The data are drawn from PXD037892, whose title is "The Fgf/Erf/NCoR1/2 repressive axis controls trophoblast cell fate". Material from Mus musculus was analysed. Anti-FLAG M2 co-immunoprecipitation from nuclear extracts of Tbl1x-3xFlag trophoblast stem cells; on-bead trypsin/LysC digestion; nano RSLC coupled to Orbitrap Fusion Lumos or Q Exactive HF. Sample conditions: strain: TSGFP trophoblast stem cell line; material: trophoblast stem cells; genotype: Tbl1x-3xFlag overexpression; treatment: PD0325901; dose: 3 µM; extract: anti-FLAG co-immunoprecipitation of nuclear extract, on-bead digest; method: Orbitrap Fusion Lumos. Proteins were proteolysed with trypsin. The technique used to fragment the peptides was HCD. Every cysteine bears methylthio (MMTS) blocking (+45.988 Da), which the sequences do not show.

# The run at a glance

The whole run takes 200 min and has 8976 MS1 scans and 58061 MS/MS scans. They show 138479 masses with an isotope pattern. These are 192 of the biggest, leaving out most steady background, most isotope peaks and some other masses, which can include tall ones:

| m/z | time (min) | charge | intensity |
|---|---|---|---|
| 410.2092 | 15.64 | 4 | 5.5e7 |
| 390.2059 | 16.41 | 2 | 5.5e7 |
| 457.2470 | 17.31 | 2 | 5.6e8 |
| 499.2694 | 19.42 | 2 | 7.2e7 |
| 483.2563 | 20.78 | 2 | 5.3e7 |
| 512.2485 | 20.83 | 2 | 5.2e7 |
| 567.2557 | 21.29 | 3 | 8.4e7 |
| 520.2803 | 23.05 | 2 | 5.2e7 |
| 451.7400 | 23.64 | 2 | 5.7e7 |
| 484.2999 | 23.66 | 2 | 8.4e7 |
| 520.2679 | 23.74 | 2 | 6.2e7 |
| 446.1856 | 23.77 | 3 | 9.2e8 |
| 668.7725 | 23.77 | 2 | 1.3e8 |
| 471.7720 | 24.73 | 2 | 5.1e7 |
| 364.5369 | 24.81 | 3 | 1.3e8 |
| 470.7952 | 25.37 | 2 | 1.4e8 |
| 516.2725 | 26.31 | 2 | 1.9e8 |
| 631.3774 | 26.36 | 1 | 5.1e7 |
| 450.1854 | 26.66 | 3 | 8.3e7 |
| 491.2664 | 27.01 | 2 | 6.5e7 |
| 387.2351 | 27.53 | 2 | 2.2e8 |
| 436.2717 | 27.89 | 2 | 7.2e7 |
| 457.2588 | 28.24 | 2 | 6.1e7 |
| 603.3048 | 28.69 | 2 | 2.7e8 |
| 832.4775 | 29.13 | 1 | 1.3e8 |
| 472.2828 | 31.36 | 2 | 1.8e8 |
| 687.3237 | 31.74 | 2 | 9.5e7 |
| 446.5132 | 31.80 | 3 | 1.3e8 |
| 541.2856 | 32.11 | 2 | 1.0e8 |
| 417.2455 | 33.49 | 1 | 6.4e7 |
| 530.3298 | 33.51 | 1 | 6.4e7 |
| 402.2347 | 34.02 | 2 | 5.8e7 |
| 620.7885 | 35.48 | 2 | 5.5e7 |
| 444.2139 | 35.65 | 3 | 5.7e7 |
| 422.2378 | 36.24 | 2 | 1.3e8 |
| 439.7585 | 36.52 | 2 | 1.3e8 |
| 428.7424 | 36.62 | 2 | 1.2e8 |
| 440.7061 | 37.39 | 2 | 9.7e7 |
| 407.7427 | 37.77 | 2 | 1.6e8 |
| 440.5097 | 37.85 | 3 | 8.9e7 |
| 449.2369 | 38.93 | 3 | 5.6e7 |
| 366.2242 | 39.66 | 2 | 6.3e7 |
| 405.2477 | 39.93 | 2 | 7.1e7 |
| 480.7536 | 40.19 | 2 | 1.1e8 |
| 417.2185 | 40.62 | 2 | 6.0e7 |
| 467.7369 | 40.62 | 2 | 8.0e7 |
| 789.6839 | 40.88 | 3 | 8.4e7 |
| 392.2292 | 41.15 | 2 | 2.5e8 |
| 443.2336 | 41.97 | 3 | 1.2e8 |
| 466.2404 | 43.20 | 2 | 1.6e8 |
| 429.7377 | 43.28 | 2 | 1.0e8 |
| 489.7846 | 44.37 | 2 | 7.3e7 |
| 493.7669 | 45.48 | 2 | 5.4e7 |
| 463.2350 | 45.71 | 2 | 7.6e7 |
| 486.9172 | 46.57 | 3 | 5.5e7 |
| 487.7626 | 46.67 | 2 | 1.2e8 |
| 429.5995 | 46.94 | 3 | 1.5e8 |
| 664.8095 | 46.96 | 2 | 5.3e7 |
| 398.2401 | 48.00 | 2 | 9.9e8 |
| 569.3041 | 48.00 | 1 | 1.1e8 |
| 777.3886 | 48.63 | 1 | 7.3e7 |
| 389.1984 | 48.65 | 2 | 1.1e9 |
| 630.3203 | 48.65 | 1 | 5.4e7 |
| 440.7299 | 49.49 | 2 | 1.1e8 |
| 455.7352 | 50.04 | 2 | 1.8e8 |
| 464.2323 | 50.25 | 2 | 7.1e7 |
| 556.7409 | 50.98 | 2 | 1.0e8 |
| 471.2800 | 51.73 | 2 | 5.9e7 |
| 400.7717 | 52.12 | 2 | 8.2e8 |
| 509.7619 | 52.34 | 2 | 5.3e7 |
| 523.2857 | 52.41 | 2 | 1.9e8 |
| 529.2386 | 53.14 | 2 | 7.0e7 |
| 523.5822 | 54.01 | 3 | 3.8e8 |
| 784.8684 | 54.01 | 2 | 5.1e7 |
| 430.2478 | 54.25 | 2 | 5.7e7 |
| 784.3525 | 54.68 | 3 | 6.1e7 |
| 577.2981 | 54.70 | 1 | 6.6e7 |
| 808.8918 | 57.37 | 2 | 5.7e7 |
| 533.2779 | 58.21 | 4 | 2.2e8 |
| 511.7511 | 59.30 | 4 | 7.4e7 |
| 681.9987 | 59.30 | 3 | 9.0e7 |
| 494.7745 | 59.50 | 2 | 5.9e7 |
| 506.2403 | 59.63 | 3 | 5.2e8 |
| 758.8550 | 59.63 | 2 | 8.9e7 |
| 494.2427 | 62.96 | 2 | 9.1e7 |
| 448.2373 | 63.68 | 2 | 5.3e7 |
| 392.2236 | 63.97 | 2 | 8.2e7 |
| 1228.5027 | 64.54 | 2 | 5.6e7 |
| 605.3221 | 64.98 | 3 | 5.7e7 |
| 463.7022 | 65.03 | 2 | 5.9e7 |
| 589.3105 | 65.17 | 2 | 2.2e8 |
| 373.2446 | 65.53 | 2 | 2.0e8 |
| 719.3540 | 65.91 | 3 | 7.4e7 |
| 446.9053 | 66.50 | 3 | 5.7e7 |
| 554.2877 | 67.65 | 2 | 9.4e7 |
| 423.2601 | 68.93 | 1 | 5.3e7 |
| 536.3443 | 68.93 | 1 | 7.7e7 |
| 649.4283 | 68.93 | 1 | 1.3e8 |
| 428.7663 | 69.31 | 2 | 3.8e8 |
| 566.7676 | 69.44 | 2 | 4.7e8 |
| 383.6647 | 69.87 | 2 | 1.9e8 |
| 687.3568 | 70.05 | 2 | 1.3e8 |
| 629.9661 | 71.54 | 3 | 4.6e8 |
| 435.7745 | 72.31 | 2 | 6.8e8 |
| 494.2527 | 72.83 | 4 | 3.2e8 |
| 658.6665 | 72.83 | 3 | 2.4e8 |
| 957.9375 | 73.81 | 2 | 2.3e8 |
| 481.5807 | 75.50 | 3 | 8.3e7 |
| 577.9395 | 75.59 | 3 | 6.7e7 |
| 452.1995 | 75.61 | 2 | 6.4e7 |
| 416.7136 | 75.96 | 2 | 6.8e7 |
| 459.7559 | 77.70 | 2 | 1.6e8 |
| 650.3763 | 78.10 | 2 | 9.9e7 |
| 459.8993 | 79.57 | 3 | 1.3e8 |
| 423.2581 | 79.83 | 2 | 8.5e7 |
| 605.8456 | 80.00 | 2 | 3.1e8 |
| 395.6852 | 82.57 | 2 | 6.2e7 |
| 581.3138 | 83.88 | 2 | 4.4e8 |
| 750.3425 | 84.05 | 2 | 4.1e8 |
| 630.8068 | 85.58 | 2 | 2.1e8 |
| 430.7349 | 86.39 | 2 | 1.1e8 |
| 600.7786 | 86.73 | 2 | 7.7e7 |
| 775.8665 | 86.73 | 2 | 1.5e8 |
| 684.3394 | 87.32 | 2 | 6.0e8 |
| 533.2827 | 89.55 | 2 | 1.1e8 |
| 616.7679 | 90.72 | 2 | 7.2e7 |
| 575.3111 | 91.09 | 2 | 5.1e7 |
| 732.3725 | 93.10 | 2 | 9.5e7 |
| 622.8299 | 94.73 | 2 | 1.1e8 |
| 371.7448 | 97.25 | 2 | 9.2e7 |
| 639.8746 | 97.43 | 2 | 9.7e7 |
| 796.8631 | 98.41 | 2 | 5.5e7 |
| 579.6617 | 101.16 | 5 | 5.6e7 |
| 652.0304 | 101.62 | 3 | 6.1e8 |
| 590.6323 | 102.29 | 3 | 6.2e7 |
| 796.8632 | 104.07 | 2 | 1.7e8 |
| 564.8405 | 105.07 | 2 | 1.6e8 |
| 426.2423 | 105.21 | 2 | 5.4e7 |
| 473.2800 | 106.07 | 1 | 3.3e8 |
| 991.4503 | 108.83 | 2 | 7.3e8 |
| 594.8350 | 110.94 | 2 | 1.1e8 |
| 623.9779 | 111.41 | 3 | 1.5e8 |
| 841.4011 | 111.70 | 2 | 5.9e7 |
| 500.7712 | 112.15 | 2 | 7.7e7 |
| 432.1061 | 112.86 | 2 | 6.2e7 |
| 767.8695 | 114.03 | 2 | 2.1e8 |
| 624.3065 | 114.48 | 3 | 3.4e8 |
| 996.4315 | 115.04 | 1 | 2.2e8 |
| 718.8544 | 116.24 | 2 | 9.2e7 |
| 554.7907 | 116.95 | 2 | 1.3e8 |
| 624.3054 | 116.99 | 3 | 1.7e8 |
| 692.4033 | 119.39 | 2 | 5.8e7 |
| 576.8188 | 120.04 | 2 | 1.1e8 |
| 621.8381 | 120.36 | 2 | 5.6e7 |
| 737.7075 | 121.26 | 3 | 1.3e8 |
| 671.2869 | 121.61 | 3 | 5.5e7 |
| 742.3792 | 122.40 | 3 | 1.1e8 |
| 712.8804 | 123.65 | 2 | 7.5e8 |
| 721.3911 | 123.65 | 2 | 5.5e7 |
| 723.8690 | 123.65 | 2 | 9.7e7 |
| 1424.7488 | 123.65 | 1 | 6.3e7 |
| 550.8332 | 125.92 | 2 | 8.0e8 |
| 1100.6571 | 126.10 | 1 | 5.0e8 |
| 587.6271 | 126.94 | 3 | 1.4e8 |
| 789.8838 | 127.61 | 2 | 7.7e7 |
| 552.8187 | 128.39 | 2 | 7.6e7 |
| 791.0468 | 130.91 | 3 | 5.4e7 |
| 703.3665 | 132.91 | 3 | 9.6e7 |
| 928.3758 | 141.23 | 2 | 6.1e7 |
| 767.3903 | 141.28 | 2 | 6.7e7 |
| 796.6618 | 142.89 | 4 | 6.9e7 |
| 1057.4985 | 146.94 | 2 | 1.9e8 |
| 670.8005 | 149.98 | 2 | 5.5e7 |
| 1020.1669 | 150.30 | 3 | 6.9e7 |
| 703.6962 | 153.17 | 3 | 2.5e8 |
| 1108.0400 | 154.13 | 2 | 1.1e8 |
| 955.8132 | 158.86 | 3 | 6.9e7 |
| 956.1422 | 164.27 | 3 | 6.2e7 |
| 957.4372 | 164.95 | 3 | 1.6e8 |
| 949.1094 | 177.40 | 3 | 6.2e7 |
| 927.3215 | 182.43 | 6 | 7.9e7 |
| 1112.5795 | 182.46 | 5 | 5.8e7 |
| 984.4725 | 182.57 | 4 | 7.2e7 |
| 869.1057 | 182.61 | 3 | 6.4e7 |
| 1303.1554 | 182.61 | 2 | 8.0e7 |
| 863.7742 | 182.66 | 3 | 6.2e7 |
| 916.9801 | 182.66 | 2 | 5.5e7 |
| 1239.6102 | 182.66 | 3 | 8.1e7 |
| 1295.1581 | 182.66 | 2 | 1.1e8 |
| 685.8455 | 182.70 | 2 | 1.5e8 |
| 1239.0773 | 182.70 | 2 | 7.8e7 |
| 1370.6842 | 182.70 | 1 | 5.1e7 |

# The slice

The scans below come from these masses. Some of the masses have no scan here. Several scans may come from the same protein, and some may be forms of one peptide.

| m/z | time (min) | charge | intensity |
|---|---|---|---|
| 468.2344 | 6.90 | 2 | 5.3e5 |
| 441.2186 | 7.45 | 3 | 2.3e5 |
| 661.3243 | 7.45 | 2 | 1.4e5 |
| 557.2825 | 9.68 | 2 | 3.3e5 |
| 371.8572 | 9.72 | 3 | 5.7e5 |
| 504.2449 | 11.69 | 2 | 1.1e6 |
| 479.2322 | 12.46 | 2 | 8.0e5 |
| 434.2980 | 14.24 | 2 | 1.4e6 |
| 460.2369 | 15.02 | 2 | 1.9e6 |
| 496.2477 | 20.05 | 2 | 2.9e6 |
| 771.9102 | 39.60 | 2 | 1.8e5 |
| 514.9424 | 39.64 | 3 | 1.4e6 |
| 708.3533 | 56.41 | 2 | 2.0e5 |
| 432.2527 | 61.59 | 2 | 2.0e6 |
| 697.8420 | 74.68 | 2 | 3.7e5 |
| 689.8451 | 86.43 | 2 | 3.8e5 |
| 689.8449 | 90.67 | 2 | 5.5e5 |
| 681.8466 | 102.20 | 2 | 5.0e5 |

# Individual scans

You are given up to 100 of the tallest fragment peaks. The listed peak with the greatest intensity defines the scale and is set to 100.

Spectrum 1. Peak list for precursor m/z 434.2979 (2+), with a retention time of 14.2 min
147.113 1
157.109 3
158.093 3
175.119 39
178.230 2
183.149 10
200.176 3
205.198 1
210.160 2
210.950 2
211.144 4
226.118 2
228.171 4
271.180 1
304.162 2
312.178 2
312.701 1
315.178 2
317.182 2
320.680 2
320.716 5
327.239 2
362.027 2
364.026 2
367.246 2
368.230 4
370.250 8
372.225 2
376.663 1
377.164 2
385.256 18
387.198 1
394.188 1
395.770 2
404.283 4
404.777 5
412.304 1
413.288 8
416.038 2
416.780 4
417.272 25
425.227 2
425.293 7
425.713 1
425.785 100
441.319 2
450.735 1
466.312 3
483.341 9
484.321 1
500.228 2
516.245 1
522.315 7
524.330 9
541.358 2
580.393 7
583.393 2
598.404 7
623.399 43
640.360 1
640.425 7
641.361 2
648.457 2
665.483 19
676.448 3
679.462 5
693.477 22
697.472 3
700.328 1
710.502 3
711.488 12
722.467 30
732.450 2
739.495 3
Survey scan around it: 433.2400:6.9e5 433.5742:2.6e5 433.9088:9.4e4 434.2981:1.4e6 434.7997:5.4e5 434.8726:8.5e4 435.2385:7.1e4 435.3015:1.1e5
Explained peaks: 175.12 y1 +R; 385.26 y3 +PL; 541.36 y4 +R; 271.18 y4^2+; 640.43 y5 +V; 320.72 y5^2+; 739.50 y6 +V; 370.25 y6^2+; 228.17 b2 +KV; 327.24 b3 +V; 483.34 b4 +R; 580.39 b5 +P; 693.48 b6 +L; 157.11 y1-H2O; 158.09 y1-NH3; 367.25 y3-H2O; 368.23 y3-NH3; 524.33 y4-NH3; 623.40 y5-NH3; 722.47 y6-NH3; 210.16 b2-H2O; 211.14 b2-NH3; 466.31 b4-NH3; 676.45 b6-NH3; 200.18 a2; 665.48 a6; 425.29 precursor-H2O^2+; 425.79 precursor-NH3^2+
Best match: KVVRPLR (near certain)
Source protein: Inner centromere protein (Incenp, Q9WU62)

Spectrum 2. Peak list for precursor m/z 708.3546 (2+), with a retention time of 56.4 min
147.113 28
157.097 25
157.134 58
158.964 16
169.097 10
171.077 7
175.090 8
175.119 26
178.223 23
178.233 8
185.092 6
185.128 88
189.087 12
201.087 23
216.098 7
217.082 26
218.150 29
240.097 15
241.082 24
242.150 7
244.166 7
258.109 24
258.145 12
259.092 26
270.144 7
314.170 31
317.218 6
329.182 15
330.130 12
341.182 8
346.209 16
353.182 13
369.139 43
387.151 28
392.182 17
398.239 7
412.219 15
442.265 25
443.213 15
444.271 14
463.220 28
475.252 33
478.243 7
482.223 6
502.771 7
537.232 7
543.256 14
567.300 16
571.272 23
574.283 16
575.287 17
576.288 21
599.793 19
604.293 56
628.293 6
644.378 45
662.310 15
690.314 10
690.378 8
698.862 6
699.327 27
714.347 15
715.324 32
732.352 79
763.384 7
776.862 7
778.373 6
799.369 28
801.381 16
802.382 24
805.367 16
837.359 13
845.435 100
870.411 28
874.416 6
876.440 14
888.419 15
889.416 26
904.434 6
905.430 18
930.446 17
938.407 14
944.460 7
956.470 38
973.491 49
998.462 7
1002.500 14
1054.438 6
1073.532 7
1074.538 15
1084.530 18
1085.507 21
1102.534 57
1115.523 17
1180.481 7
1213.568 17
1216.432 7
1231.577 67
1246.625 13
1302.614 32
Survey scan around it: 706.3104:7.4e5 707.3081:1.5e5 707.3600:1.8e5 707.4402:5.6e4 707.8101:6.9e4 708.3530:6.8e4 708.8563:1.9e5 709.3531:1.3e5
Explained peaks: 147.11 y1 +K; 218.15 y2 +A; 346.21 y3 +Q; 475.25 y4 +E; 604.29 y5 +E; 732.35 y6 +Q; 845.44 y7 +L; 973.49 y8 +Q; 1102.53 y9 +Q(+0.98); 1231.58 y10 +E; 1302.61 y11 +A; 185.13 b2 +LA; 314.17 b3 +E; 443.21 b4 +Q(+0.98); 571.27 b5 +Q; 329.18 y3-NH3; 714.35 y6-H2O; 715.32 y6-NH3; 956.47 y8-NH3; 478.24 y8-H2O^2+; 1084.53 y9-H2O; 1085.51 y9-NH3; 543.26 y9-NH3^2+; 1213.57 y10-H2O; 157.13 a2; 201.09 int. AE; 241.08 int. EQ(+0.98)-H2O; 242.15 int. QL; 258.11 int. Q(+0.98)Q; 259.09 int. EQ(+0.98); 330.13 int. AEQ(+0.98); 369.14 int. EQ(+0.98)Q-H2O; 387.15 int. EQ(+0.98)Q
Best match: LAEQ(+0.98)QLQEEQAK (near certain)
Source protein: Inner centromere protein (Incenp, Q9WU62)

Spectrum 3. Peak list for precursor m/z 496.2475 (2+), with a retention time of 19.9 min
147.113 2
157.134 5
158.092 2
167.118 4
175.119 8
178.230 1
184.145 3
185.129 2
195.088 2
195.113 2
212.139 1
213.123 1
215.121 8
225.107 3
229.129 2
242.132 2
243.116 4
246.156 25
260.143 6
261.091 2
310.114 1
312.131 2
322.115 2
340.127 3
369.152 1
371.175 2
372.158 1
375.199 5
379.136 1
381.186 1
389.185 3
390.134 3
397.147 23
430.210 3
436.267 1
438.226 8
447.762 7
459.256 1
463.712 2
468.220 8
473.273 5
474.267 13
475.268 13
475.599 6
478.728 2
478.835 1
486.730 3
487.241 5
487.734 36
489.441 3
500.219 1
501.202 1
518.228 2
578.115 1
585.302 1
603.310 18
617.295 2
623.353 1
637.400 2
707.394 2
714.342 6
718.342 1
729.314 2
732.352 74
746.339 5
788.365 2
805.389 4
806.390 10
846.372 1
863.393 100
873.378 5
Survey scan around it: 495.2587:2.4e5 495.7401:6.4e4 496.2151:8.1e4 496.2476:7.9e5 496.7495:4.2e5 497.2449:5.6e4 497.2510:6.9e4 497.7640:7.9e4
Explained peaks: 175.12 y1 +R; 246.16 y2 +A; 375.20 y3 +E; 474.27 y4 +V; 603.31 y5 +E; 732.35 y6 +E; 863.39 y7 +M; 260.14 b2 +KM; 389.19 b3 +E; 518.23 b4 +E; 617.30 b5 +V; 746.34 b6 +E; 158.09 y1-NH3; 229.13 y2-NH3; 585.30 y5-H2O; 714.34 y6-H2O; 846.37 y7-NH3; 242.13 b2-H2O; 243.12 b2-NH3; 371.18 b3-H2O; 372.16 b3-NH3; 500.22 b4-H2O; 501.20 b4-NH3; 729.31 b6-NH3; 718.34 a6; 487.24 precursor-H2O^2+; 487.73 precursor-NH3^2+; 261.09 int. ME; 390.13 int. MEE
Best match: KMEEVEAR (near certain)
Source protein: Inner centromere protein (Incenp, Q9WU62)

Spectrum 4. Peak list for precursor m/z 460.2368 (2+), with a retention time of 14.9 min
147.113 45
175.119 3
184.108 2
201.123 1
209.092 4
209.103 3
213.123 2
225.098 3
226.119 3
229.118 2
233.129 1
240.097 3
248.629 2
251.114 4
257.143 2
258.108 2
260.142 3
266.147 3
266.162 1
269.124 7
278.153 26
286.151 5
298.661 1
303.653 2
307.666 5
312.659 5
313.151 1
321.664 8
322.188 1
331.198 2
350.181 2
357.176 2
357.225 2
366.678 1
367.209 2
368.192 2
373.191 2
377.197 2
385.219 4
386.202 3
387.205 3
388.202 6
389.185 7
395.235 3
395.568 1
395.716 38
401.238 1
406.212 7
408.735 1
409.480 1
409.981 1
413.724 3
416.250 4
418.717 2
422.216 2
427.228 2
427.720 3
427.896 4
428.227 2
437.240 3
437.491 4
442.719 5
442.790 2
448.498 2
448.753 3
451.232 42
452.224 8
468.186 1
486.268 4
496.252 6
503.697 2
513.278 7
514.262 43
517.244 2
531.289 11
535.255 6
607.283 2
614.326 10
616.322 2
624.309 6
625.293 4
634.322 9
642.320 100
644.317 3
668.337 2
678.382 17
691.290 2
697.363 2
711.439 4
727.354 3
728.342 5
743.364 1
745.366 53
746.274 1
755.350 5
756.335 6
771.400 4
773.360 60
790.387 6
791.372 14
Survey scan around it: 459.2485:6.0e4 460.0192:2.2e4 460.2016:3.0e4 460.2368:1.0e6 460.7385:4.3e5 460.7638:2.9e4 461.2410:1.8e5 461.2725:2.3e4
Explained peaks: 147.11 y1 +K; 278.15 y2 +M; 406.21 y3 +Q; 535.26 y4 +E; 634.32 y5 +V; 395.72 y6^2+ +R; 286.15 b2 +ER; 385.22 b3 +V; 514.26 b4 +E; 642.32 b5 +Q; 321.66 b5^2+; 773.36 b6 +M; 260.14 y2-H2O; 388.20 y3-H2O; 389.19 y3-NH3; 517.24 y4-H2O; 387.21 y6-NH3^2+; 269.12 b2-NH3; 367.21 b3-H2O; 368.19 b3-NH3; 496.25 b4-H2O; 248.63 b4-H2O^2+; 624.31 b5-H2O; 625.29 b5-NH3; 312.66 b5-H2O^2+; 313.15 b5-NH3^2+; 755.35 b6-H2O; 756.34 b6-NH3; 357.23 a3; 486.27 a4; 614.33 a5; 745.37 a6; 451.23 precursor-H2O^2+; 201.12 int. VE-CO; 229.12 int. VE; 240.10 int. EQ-H2O; 258.11 int. EQ; 357.18 int. VEQ; 513.28 int. RVEQ
Best match: ERVEQMK (near certain)
Source protein: Inner centromere protein (Incenp, Q9WU62)

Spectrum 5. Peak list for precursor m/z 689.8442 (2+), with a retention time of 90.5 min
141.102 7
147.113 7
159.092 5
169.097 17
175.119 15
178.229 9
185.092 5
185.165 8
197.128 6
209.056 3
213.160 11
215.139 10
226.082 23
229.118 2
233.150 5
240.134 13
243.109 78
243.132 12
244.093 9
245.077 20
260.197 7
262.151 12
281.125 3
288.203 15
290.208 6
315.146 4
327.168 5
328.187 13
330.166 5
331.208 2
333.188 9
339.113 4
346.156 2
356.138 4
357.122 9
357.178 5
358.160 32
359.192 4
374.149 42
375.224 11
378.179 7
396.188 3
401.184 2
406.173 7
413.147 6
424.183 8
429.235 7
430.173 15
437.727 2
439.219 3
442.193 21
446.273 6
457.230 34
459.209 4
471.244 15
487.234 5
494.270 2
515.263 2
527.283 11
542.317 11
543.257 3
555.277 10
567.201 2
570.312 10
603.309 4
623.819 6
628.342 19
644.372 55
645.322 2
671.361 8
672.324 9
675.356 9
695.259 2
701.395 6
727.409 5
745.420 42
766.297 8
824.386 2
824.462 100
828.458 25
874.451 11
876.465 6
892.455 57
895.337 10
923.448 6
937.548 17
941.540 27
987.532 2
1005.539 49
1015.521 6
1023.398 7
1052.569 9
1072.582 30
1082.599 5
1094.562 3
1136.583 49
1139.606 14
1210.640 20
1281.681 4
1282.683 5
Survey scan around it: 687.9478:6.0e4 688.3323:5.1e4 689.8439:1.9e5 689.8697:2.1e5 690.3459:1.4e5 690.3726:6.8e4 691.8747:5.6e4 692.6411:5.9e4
Explained peaks: 175.12 y1 +R; 262.15 y2 +S; 333.19 y3 +A; 446.27 y4 +L; 644.37 y6 +PT; 745.42 y7 +T; 892.46 y8 +M(+15.99); 1005.54 y9 +L; 1136.58 y10 +M; 243.11 b2 +NQ; 374.15 b3 +M; 487.23 b4 +L; 727.41 y7-H2O; 828.46 y8-CH4SO; 874.45 y8-H2O; 437.73 y8-H2O^2+; 941.54 y9-CH4SO; 987.53 y9-H2O; 494.27 y9-H2O^2+; 1072.58 y10-CH4SO; 623.82 y11-H2O^2+; 226.08 b2-NH3; 356.14 b3-H2O; 357.12 b3-NH3; 346.16 a3
Best match: NQMLM(+15.99)TPTLASR (near certain)
Source protein: Inner centromere protein (Incenp, Q9WU62)

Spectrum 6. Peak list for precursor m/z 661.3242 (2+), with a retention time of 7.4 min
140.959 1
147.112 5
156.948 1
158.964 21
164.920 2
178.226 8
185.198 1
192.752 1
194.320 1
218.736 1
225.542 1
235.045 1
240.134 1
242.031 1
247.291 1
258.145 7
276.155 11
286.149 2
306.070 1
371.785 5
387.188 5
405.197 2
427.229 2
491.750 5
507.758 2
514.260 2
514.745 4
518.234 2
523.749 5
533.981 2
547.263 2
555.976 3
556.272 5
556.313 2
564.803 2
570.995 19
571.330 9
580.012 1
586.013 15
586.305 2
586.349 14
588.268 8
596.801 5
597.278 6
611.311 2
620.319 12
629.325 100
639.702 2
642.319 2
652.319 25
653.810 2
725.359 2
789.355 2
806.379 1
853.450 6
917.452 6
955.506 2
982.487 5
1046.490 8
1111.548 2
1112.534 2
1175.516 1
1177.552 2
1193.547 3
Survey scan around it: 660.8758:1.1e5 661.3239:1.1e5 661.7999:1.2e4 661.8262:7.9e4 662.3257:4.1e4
Against scan 4, the neutral mass is about 402.17 Da heavier. Shared peaks include scan 4's b2, b4, b5 and y1. Moved by the same mass, divided by the ion's charge: scan 4's y6^2+ to 596.80 (y9^2+ here).
Explained peaks: 147.11 y1 +K; 276.16 y2 +E; 405.20 y3 +E; 596.80 y9^2+; 286.15 b2 +ER; 514.26 b4 +VE; 642.32 b5 +Q; 789.36 b6 +M(+15.99); 917.45 b7 +K; 1046.49 b8 +E; 523.75 b8^2+; 588.27 b9^2+ +E; 258.15 y2-H2O; 387.19 y3-H2O; 564.80 y9-CH4SO^2+; 725.36 b6-CH4SO; 853.45 b7-CH4SO; 982.49 b8-CH4SO; 514.75 b8-H2O^2+; 629.33 precursor-CH4SO^2+; 652.32 precursor-H2O^2+
Best match: ERVEQM(+15.99)KEEK (near certain)
Source protein: Inner centromere protein (Incenp, Q9WU62)

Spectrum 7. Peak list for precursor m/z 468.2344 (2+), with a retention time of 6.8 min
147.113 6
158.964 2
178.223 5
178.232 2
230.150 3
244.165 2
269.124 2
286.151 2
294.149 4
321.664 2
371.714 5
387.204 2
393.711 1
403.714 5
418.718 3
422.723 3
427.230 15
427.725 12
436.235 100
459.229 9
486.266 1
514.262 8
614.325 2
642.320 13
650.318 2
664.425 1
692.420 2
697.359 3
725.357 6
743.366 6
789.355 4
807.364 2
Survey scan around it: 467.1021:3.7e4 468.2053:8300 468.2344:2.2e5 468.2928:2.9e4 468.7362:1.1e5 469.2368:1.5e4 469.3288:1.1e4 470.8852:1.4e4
Against scan 4, the neutral mass is about 16.00 Da heavier. The peaks in common include that scan's b2, b4, b5, b5^2+ and y1. Shifted by that mass, divided by the ion's charge: scan 4's b6 to 789.36, y2 to 294.15, y5 to 650.32, y6^2+ to 403.71.
Explained peaks: 147.11 y1 +K; 294.15 y2 +M(+15.99); 650.32 y5 +VEQ; 403.71 y6^2+ +R; 286.15 b2 +ER; 514.26 b4 +VE; 642.32 b5 +Q; 321.66 b5^2+; 789.36 b6 +M(+15.99); 230.15 y2-CH4SO; 371.71 y6-CH4SO^2+; 269.12 b2-NH3; 725.36 b6-CH4SO; 486.27 a4; 614.33 a5; 436.24 precursor-CH4SO^2+; 459.23 precursor-H2O^2+
Best match: ERVEQM(+15.99)K (near certain)
Source protein: Inner centromere protein (Incenp, Q9WU62)

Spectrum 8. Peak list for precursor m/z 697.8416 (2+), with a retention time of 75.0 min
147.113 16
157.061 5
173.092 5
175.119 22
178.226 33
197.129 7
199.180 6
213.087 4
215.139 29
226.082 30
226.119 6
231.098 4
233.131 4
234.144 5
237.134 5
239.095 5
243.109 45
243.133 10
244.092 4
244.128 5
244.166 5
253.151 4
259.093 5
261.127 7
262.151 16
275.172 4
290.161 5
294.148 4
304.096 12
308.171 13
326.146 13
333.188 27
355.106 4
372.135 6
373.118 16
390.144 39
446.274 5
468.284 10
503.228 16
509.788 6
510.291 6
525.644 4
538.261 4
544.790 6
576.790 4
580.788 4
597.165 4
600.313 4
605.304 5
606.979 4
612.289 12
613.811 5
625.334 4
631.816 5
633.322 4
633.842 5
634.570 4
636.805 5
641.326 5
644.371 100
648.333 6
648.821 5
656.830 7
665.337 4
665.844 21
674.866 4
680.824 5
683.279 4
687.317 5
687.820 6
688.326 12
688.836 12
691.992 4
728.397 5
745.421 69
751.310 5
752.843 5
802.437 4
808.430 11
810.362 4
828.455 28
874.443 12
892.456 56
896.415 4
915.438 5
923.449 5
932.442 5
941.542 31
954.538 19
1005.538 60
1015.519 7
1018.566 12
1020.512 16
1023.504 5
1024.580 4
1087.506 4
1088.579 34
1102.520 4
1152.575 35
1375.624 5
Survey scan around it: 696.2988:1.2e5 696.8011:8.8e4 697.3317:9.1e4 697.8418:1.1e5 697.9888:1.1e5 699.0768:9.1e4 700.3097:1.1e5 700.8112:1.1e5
Compared with scan 5, this peptide measures about 15.99 Da heavier. Recurring here: scan 5's y1, y2, y3, y4, y6, y7, y8 and y9. Shifted by that mass: that scan's b3 to 390.14, b4 to 503.23, y10 to 1152.58.
Explained peaks: 175.12 y1 +R; 262.15 y2 +S; 333.19 y3 +A; 446.27 y4 +L; 644.37 y6 +PT; 745.42 y7 +T; 892.46 y8 +M(+15.99); 1005.54 y9 +L; 1152.58 y10 +M(+15.99); 576.79 y10^2+; 243.11 b2 +NQ; 390.14 b3 +M(+15.99); 503.23 b4 +L; 751.31 b6 +M(+15.99)T; 728.40 y7-NH3; 828.46 y8-CH4SO; 874.44 y8-H2O; 941.54 y9-CH4SO; 1088.58 y10-CH4SO; 544.79 y10-CH4SO^2+; 631.82 y11-H2O^2+; 226.08 b2-NH3; 326.15 b3-CH4SO; 372.14 b3-H2O; 373.12 b3-NH3; 687.32 b6-CH4SO; 665.84 precursor-CH4SO^2+; 688.84 precursor-H2O^2+; 197.13 int. TL-H2O; 215.14 int. TL; 233.13 int. M(+15.99)L-CO; 261.13 int. M(+15.99)L
Best match: NQM(+15.99)LM(+15.99)TPTLASR (near certain)
Source protein: Inner centromere protein (Incenp, Q9WU62)

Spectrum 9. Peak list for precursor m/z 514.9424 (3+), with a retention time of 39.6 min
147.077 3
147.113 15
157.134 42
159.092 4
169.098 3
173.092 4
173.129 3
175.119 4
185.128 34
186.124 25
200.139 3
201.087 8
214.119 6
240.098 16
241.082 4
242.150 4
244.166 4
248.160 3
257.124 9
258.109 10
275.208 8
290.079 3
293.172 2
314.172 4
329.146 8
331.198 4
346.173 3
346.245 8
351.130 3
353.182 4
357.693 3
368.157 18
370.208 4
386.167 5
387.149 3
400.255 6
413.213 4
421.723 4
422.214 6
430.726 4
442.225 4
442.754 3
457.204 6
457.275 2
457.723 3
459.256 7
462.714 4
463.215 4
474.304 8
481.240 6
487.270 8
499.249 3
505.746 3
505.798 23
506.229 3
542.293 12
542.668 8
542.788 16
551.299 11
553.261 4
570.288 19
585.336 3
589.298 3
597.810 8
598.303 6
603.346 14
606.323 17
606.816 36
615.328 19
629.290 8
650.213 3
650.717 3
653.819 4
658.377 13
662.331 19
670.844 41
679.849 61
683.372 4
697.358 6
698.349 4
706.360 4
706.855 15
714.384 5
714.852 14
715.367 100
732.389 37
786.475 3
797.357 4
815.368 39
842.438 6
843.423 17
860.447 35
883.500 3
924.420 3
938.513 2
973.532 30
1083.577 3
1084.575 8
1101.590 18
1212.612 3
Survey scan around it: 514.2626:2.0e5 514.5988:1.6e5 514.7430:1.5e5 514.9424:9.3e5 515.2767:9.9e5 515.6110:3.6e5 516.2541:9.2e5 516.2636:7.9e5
Against scan 2, the neutral mass is about 127.11 Da heavier. Recurring here: scan 2's b2, b3 and y1.
Explained peaks: 147.11 y1 +K; 275.21 y2 +K; 346.25 y3 +A; 474.30 y4 +Q; 603.35 y5 +E; 732.39 y6 +E; 860.45 y7 +Q; 430.73 y7^2+; 973.53 y8 +L; 487.27 y8^2+; 1101.59 y9 +Q; 551.30 y9^2+; 615.33 y10^2+ +Q; 679.85 y11^2+ +E; 715.37 y12^2+ +A; 185.13 b2 +LA; 314.17 b3 +E; 442.23 b4 +Q; 570.29 b5 +Q; 683.37 b6 +L; 457.28 y4-NH3; 585.34 y5-H2O; 293.17 y5-H2O^2+; 714.38 y6-H2O; 357.69 y6-H2O^2+; 842.44 y7-H2O; 843.42 y7-NH3; 421.72 y7-H2O^2+; 422.21 y7-NH3^2+; 1083.58 y9-H2O; 542.29 y9-H2O^2+; 542.79 y9-NH3^2+; 1212.61 y10-NH3; 606.32 y10-H2O^2+; 606.82 y10-NH3^2+; 670.84 y11-H2O^2+; 706.36 y12-H2O^2+; 706.86 y12-NH3^2+; 553.26 b5-NH3; 157.13 a2; 173.09 int. AE-CO; 200.14 int. AK; 201.09 int. AE; 240.10 int. EQ-H2O; 242.15 int. QL; 257.12 int. QQ; 258.11 int. EQ; 329.15 int. AEQ; 368.16 int. EQQ-H2O; 370.21 int. QQL; 386.17 int. EQQ; 387.15 int. QEE; 457.20 int. AEQQ; 499.25 int. EQQL
Best match: LAEQQLQEEQAKK (near certain)
Source protein: Inner centromere protein (Incenp, Q9WU62)

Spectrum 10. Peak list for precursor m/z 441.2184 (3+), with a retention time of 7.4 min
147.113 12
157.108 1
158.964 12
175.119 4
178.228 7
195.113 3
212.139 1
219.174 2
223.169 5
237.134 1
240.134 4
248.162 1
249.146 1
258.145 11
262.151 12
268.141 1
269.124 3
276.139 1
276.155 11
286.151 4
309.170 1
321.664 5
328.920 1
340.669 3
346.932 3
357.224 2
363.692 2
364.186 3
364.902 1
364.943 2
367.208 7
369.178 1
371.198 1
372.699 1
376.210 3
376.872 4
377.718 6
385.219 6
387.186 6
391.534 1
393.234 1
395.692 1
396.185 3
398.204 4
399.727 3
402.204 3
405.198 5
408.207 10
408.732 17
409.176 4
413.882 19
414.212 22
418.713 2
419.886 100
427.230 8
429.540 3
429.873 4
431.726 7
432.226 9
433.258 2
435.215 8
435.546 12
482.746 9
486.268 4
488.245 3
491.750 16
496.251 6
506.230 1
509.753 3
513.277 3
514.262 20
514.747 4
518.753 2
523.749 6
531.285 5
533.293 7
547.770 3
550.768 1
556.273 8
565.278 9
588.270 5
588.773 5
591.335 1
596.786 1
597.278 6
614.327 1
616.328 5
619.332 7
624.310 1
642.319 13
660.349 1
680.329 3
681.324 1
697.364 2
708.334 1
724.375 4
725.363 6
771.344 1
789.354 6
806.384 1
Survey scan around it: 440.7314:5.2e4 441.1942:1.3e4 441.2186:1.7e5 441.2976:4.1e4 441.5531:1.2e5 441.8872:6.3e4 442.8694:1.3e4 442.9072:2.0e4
Same neutral mass as scan 6, in a different charge state and at about the same time. The peaks in common include scan 6's b4, b5, b6, b8^2+, b9^2+, y1, y2 and y3.
Explained peaks: 147.11 y1 +K; 276.16 y2 +E; 405.20 y3 +E; 533.29 y4 +K; 680.33 y5 +M(+15.99); 340.67 y5^2+; 518.75 y8^2+ +VEQ; 398.20 y9^3+ +R; 286.15 b2 +ER; 385.22 b3 +V; 514.26 b4 +E; 642.32 b5 +Q; 321.66 b5^2+; 789.35 b6 +M(+15.99); 523.75 b8^2+ +KE; 588.27 b9^2+ +E; 258.15 y2-H2O; 387.19 y3-H2O; 616.33 y5-CH4SO; 395.69 y6-H2O^2+; 396.19 y6-NH3^2+; 509.75 y8-H2O^2+; 268.14 b2-H2O; 269.12 b2-NH3; 367.21 b3-H2O; 496.25 b4-H2O; 624.31 b5-H2O; 771.34 b6-H2O; 514.75 b8-H2O^2+; 357.22 a3; 486.27 a4; 614.33 a5; 419.89 precursor-CH4SO^3+; 435.22 precursor-H2O^3+; 435.55 precursor-NH3^3+; 513.28 int. RVEQ; 588.77 b9^2+ M+1
Best match: ERVEQM(+15.99)KEEK (near certain)
Source protein: Inner centromere protein (Incenp, Q9WU62)
Probably co-isolated: RHVPESR, charge 2, m/z 440.74; its peaks: 175.12 y1; 262.15 y2; 393.23 b3; 488.25 y4; 619.33 b5; 724.38 y6

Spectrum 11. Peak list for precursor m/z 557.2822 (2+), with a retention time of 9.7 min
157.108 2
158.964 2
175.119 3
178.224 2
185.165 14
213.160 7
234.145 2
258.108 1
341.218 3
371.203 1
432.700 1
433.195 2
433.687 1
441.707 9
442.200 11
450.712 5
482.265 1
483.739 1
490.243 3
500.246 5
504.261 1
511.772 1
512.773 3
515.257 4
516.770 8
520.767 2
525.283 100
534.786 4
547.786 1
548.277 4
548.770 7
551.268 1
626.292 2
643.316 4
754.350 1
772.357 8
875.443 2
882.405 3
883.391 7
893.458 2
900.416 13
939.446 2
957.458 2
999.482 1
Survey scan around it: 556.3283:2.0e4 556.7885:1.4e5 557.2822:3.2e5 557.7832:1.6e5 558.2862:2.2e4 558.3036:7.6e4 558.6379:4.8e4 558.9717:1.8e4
Explained peaks: 175.12 y1 +R; 957.46 y7; 551.27 b4; 939.45 b7 +M(+15.99)LQ; 157.11 y1-H2O; 893.46 y7-CH4SO; 875.44 b7-CH4SO; 525.28 precursor-CH4SO^2+; 548.28 precursor-H2O^2+; 548.77 precursor-NH3^2+
Best match: RHQEM(+15.99)LQR (very likely)
Source protein: Inner centromere protein (Incenp, Q9WU62)
Probably co-isolated: LVQEQGSHSK, charge 2, m/z 556.79; its peaks: 213.16 b2; 234.15 y2; 341.22 b3; 371.20 y3; 515.26 y5; 643.32 y6; 772.36 y7; 900.42 y8; 999.48 y9

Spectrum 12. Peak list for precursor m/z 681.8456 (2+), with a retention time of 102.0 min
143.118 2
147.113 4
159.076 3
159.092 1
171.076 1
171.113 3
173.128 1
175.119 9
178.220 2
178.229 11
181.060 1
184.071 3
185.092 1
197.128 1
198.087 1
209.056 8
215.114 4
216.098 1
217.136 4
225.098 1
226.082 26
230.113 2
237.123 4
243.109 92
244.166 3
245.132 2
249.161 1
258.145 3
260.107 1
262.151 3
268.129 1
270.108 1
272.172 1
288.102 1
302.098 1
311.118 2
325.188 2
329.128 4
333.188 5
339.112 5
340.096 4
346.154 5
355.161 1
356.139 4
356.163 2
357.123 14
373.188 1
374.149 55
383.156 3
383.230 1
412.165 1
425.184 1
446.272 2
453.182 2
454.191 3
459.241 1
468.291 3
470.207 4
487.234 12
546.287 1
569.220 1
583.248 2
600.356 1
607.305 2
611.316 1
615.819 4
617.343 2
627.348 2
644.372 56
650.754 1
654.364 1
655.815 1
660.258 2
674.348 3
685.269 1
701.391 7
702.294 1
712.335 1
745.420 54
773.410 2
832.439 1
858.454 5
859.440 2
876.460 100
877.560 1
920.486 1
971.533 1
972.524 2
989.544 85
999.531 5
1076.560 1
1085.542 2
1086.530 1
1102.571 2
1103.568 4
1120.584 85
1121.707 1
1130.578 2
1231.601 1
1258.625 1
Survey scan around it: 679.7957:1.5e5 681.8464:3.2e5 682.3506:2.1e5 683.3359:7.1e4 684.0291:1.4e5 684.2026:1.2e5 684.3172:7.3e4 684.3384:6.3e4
Compared with scan 5, the neutral mass is about 16.00 Da lighter. Recurring here: scan 5's b3, b4, y1, y2, y3, y4, y6 and y7. Moved by the same mass: scan 5's y8 to 876.46, y9 to 989.54, y10 to 1120.58.
Explained peaks: 175.12 y1 +R; 262.15 y2 +S; 333.19 y3 +A; 446.27 y4 +L; 644.37 y6 +PT; 745.42 y7 +T; 876.46 y8 +M; 989.54 y9 +L; 1120.58 y10 +M; 243.11 b2 +NQ; 374.15 b3 +M; 487.23 b4 +L; 627.35 y6-NH3; 858.45 y8-H2O; 859.44 y8-NH3; 971.53 y9-H2O; 972.52 y9-NH3; 1102.57 y10-H2O; 615.82 y11-H2O^2+; 225.10 b2-H2O; 226.08 b2-NH3; 356.14 b3-H2O; 357.12 b3-NH3; 470.21 b4-NH3; 702.29 b6-NH3; 215.11 a2; 346.15 a3; 459.24 a4; 159.08 int. AS; 217.14 int. ML-CO; 245.13 int. ML; 260.11 int. QM; 373.19 int. QML; 383.23 int. PTLA
Best match: NQMLMTPTLASR (near certain)
Source protein: Inner centromere protein (Incenp, Q9WU62)

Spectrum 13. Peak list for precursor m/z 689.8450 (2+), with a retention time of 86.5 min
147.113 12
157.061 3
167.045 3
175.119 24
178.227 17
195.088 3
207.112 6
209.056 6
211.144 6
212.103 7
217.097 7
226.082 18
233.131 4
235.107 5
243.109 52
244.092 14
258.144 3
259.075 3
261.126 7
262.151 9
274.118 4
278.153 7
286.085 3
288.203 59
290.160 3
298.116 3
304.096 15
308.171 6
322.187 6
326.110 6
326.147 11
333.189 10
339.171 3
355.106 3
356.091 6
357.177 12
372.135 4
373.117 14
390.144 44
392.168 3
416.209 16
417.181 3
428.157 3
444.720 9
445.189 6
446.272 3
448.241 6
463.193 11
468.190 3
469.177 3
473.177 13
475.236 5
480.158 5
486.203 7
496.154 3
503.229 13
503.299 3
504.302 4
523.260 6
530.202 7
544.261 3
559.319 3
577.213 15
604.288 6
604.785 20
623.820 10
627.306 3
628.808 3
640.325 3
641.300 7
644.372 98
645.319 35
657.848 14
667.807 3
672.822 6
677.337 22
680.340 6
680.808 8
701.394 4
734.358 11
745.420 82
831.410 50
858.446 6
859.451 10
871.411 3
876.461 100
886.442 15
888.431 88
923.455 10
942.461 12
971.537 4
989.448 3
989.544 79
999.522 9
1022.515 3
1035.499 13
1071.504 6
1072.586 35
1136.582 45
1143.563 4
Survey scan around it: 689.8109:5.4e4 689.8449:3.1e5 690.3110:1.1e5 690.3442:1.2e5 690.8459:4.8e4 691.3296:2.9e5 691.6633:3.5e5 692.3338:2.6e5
The same precursor as scan 5, but 4 min earlier. A modification may sit on another residue here, which would move the fragments between the two sites. The peaks in common include scan 5's b2, y1, y2, y3, y4, y6, y7 and y10.
Explained peaks: 175.12 y1 +R; 262.15 y2 +S; 333.19 y3 +A; 446.27 y4 +L; 644.37 y6 +PT; 745.42 y7 +T; 876.46 y8 +M; 989.54 y9 +L; 1136.58 y10 +M(+15.99); 243.11 b2 +NQ; 390.14 b3 +M(+15.99); 503.23 b4 +L; 858.45 y8-H2O; 971.54 y9-H2O; 1072.59 y10-CH4SO; 623.82 y11-H2O^2+; 226.08 b2-NH3; 326.15 b3-CH4SO; 372.14 b3-H2O; 373.12 b3-NH3; 486.20 b4-NH3; 475.24 a4; 657.85 precursor-CH4SO^2+; 233.13 int. M(+15.99)L-CO; 261.13 int. M(+15.99)L; 392.17 int. M(+15.99)LM
Best match: NQM(+15.99)LMTPTLASR (near certain)
Source protein: Inner centromere protein (Incenp, Q9WU62)

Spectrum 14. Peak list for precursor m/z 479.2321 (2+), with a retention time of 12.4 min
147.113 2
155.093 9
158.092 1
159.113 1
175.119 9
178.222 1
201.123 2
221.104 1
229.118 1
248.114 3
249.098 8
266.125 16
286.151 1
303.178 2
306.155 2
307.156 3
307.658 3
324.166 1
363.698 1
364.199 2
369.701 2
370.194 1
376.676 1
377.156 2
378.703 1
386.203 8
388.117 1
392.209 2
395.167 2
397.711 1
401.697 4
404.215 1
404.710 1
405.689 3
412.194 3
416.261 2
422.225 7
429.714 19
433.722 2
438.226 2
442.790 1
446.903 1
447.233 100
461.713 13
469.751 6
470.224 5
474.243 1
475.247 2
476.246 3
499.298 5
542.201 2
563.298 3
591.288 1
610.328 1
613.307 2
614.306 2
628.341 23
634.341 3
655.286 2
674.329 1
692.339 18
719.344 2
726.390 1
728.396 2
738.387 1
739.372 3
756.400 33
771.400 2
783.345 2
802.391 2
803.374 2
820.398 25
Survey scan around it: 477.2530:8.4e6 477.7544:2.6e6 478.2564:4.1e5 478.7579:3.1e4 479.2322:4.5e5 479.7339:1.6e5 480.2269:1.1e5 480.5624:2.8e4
Compared with scan 11, the neutral mass is about 156.10 Da lighter. Shared peaks include that scan's y1. Moved by the same mass: that scan's b4 to 395.17 (b3 here), b7 to 783.35 (b6 here).
Explained peaks: 175.12 y1 +R; 303.18 y2 +Q; 416.26 y3 +L; 563.30 y4 +M(+15.99); 692.34 y5 +E; 820.40 y6 +Q; 266.13 b2 +HQ; 395.17 b3 +E; 542.20 b4 +M(+15.99); 655.29 b5 +L; 783.35 b6 +Q; 158.09 y1-NH3; 286.15 y2-NH3; 499.30 y4-CH4SO; 628.34 y5-CH4SO; 674.33 y5-H2O; 756.40 y6-CH4SO; 802.39 y6-H2O; 803.37 y6-NH3; 401.70 y6-H2O^2+; 248.11 b2-H2O; 249.10 b2-NH3; 377.16 b3-H2O; 591.29 b5-CH4SO; 719.34 b6-CH4SO; 447.23 precursor-CH4SO^2+; 470.22 precursor-H2O^2+
Best match: HQEM(+15.99)LQR (near certain)
Source protein: Inner centromere protein (Incenp, Q9WU62)

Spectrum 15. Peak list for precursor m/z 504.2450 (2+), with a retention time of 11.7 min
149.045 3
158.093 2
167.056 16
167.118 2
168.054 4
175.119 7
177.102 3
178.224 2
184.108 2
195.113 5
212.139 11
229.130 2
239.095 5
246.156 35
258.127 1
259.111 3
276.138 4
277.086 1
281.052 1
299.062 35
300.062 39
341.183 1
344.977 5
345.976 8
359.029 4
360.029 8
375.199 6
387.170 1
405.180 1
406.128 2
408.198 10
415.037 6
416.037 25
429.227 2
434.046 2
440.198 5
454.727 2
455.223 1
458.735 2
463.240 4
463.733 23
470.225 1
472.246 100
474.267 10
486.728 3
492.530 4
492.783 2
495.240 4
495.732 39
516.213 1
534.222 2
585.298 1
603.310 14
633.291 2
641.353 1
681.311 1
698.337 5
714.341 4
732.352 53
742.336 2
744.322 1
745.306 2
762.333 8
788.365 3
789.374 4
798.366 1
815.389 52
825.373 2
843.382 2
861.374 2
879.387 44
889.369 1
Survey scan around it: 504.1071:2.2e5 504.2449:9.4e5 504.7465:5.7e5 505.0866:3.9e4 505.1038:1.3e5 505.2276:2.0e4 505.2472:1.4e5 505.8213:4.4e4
Relative to scan 3, this peptide measures about 16.00 Da heavier. The peaks in common include scan 3's y1, y2, y3, y4, y5 and y6. Moved by the same mass: that scan's b2 to 276.14, b3 to 405.18, b4 to 534.22, b5 to 633.29, b6 to 762.33.
Explained peaks: 175.12 y1 +R; 246.16 y2 +A; 375.20 y3 +E; 474.27 y4 +V; 603.31 y5 +E; 732.35 y6 +E; 879.39 y7 +M(+15.99); 440.20 y7^2+; 276.14 b2 +KM(+15.99); 405.18 b3 +E; 534.22 b4 +E; 633.29 b5 +V; 762.33 b6 +E; 158.09 y1-NH3; 229.13 y2-NH3; 585.30 y5-H2O; 714.34 y6-H2O; 815.39 y7-CH4SO; 861.37 y7-H2O; 408.20 y7-CH4SO^2+; 212.14 b2-CH4SO; 258.13 b2-H2O; 259.11 b2-NH3; 341.18 b3-CH4SO; 387.17 b3-H2O; 470.23 b4-CH4SO; 516.21 b4-H2O; 698.34 b6-CH4SO; 744.32 b6-H2O; 745.31 b6-NH3; 472.25 precursor-CH4SO^2+; 495.24 precursor-H2O^2+; 495.73 precursor-NH3^2+; 406.13 int. M(+15.99)EE
Best match: KM(+15.99)EEVEAR (near certain)
Source protein: Inner centromere protein (Incenp, Q9WU62)

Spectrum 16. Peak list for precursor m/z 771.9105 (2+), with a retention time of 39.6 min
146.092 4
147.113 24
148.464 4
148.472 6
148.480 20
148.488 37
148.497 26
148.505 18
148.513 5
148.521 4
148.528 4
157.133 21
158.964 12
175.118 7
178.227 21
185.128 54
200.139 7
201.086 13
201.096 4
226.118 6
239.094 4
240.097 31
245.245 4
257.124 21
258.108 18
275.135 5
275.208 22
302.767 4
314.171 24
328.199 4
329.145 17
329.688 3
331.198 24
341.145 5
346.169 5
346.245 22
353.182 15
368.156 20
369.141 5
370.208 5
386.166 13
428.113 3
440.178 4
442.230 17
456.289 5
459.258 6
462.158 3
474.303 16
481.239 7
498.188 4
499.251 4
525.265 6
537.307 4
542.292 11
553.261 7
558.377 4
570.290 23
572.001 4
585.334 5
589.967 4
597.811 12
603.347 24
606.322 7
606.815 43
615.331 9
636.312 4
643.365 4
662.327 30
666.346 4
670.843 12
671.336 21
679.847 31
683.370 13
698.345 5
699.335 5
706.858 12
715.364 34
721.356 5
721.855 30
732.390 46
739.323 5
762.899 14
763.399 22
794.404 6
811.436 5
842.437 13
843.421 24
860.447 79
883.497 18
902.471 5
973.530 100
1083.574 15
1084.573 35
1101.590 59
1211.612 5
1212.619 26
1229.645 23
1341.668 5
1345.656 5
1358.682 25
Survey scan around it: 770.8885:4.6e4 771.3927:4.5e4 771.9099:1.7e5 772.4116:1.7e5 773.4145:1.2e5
Same neutral mass as scan 9, at another charge and at about the same time. Shared peaks include scan 9's y5, y6, y7, y8, y9, y10^2+, y11^2+ and y12^2+.
Explained peaks: 147.11 y1 +K; 275.21 y2 +K; 346.25 y3 +A; 474.30 y4 +Q; 603.35 y5 +E; 732.39 y6 +E; 860.45 y7 +Q; 973.53 y8 +L; 1101.59 y9 +Q; 1229.65 y10 +Q; 615.33 y10^2+; 1358.68 y11 +E; 679.85 y11^2+; 715.36 y12^2+ +A; 185.13 b2 +LA; 314.17 b3 +E; 442.23 b4 +Q; 570.29 b5 +Q; 683.37 b6 +L; 811.44 b7 +Q; 585.33 y5-H2O; 842.44 y7-H2O; 843.42 y7-NH3; 1083.57 y9-H2O; 1084.57 y9-NH3; 542.29 y9-H2O^2+; 1212.62 y10-NH3; 606.32 y10-H2O^2+; 606.82 y10-NH3^2+; 1341.67 y11-NH3; 670.84 y11-H2O^2+; 671.34 y11-NH3^2+; 706.86 y12-NH3^2+; 553.26 b5-NH3; 666.35 b6-NH3; 794.40 b7-NH3; 157.13 a2; 762.90 precursor-H2O^2+; 763.40 precursor-NH3^2+; 200.14 int. AK; 201.09 int. AE; 240.10 int. EQ-H2O; 257.12 int. QQ; 258.11 int. EQ; 328.20 int. QAK; 329.15 int. AEQ; 368.16 int. EQQ-H2O; 370.21 int. QQL; 386.17 int. EQQ; 499.25 int. EQQL
Best match: LAEQQLQEEQAKK (near certain)
Source protein: Inner centromere protein (Incenp, Q9WU62)

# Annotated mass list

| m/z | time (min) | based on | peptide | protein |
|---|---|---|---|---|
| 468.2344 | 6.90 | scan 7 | ERVEQM(+15.99)K | Incenp |
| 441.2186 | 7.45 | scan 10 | ERVEQM(+15.99)KEEK | Incenp |
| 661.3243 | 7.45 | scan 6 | ERVEQM(+15.99)KEEK | Incenp |
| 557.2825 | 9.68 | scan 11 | RHQEM(+15.99)LQR | Incenp |
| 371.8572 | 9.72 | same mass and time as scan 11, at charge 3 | RHQEM(+15.99)LQR | Incenp |
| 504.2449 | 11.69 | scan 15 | KM(+15.99)EEVEAR | Incenp |
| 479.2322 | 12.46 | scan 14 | HQEM(+15.99)LQR | Incenp |
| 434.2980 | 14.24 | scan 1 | KVVRPLR | Incenp |
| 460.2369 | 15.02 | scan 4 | ERVEQMK | Incenp |
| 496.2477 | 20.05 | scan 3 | KMEEVEAR | Incenp |
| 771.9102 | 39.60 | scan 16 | LAEQQLQEEQAKK | Incenp |
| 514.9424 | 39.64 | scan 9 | LAEQQLQEEQAKK | Incenp |
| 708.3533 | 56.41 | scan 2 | LAEQ(+0.98)QLQEEQAK | Incenp |
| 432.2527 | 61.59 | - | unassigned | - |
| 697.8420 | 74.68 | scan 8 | NQM(+15.99)LM(+15.99)TPTLASR | Incenp |
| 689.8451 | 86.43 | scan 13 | NQM(+15.99)LMTPTLASR | Incenp |
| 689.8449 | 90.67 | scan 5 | NQMLM(+15.99)TPTLASR | Incenp |
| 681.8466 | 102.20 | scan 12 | NQMLMTPTLASR | Incenp |

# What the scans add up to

- Scans 1, 2, 3, 4, 5, 6, 7, 8, 9, 10, 11, 12, 13, 14, 15 and 16: 9 peptides of Inner centromere protein (Incenp, Q9WU62). These scans cover residues 461-467, 476-487, 561-570, 605-612, 633-640 and 735-747 of its 880 residues.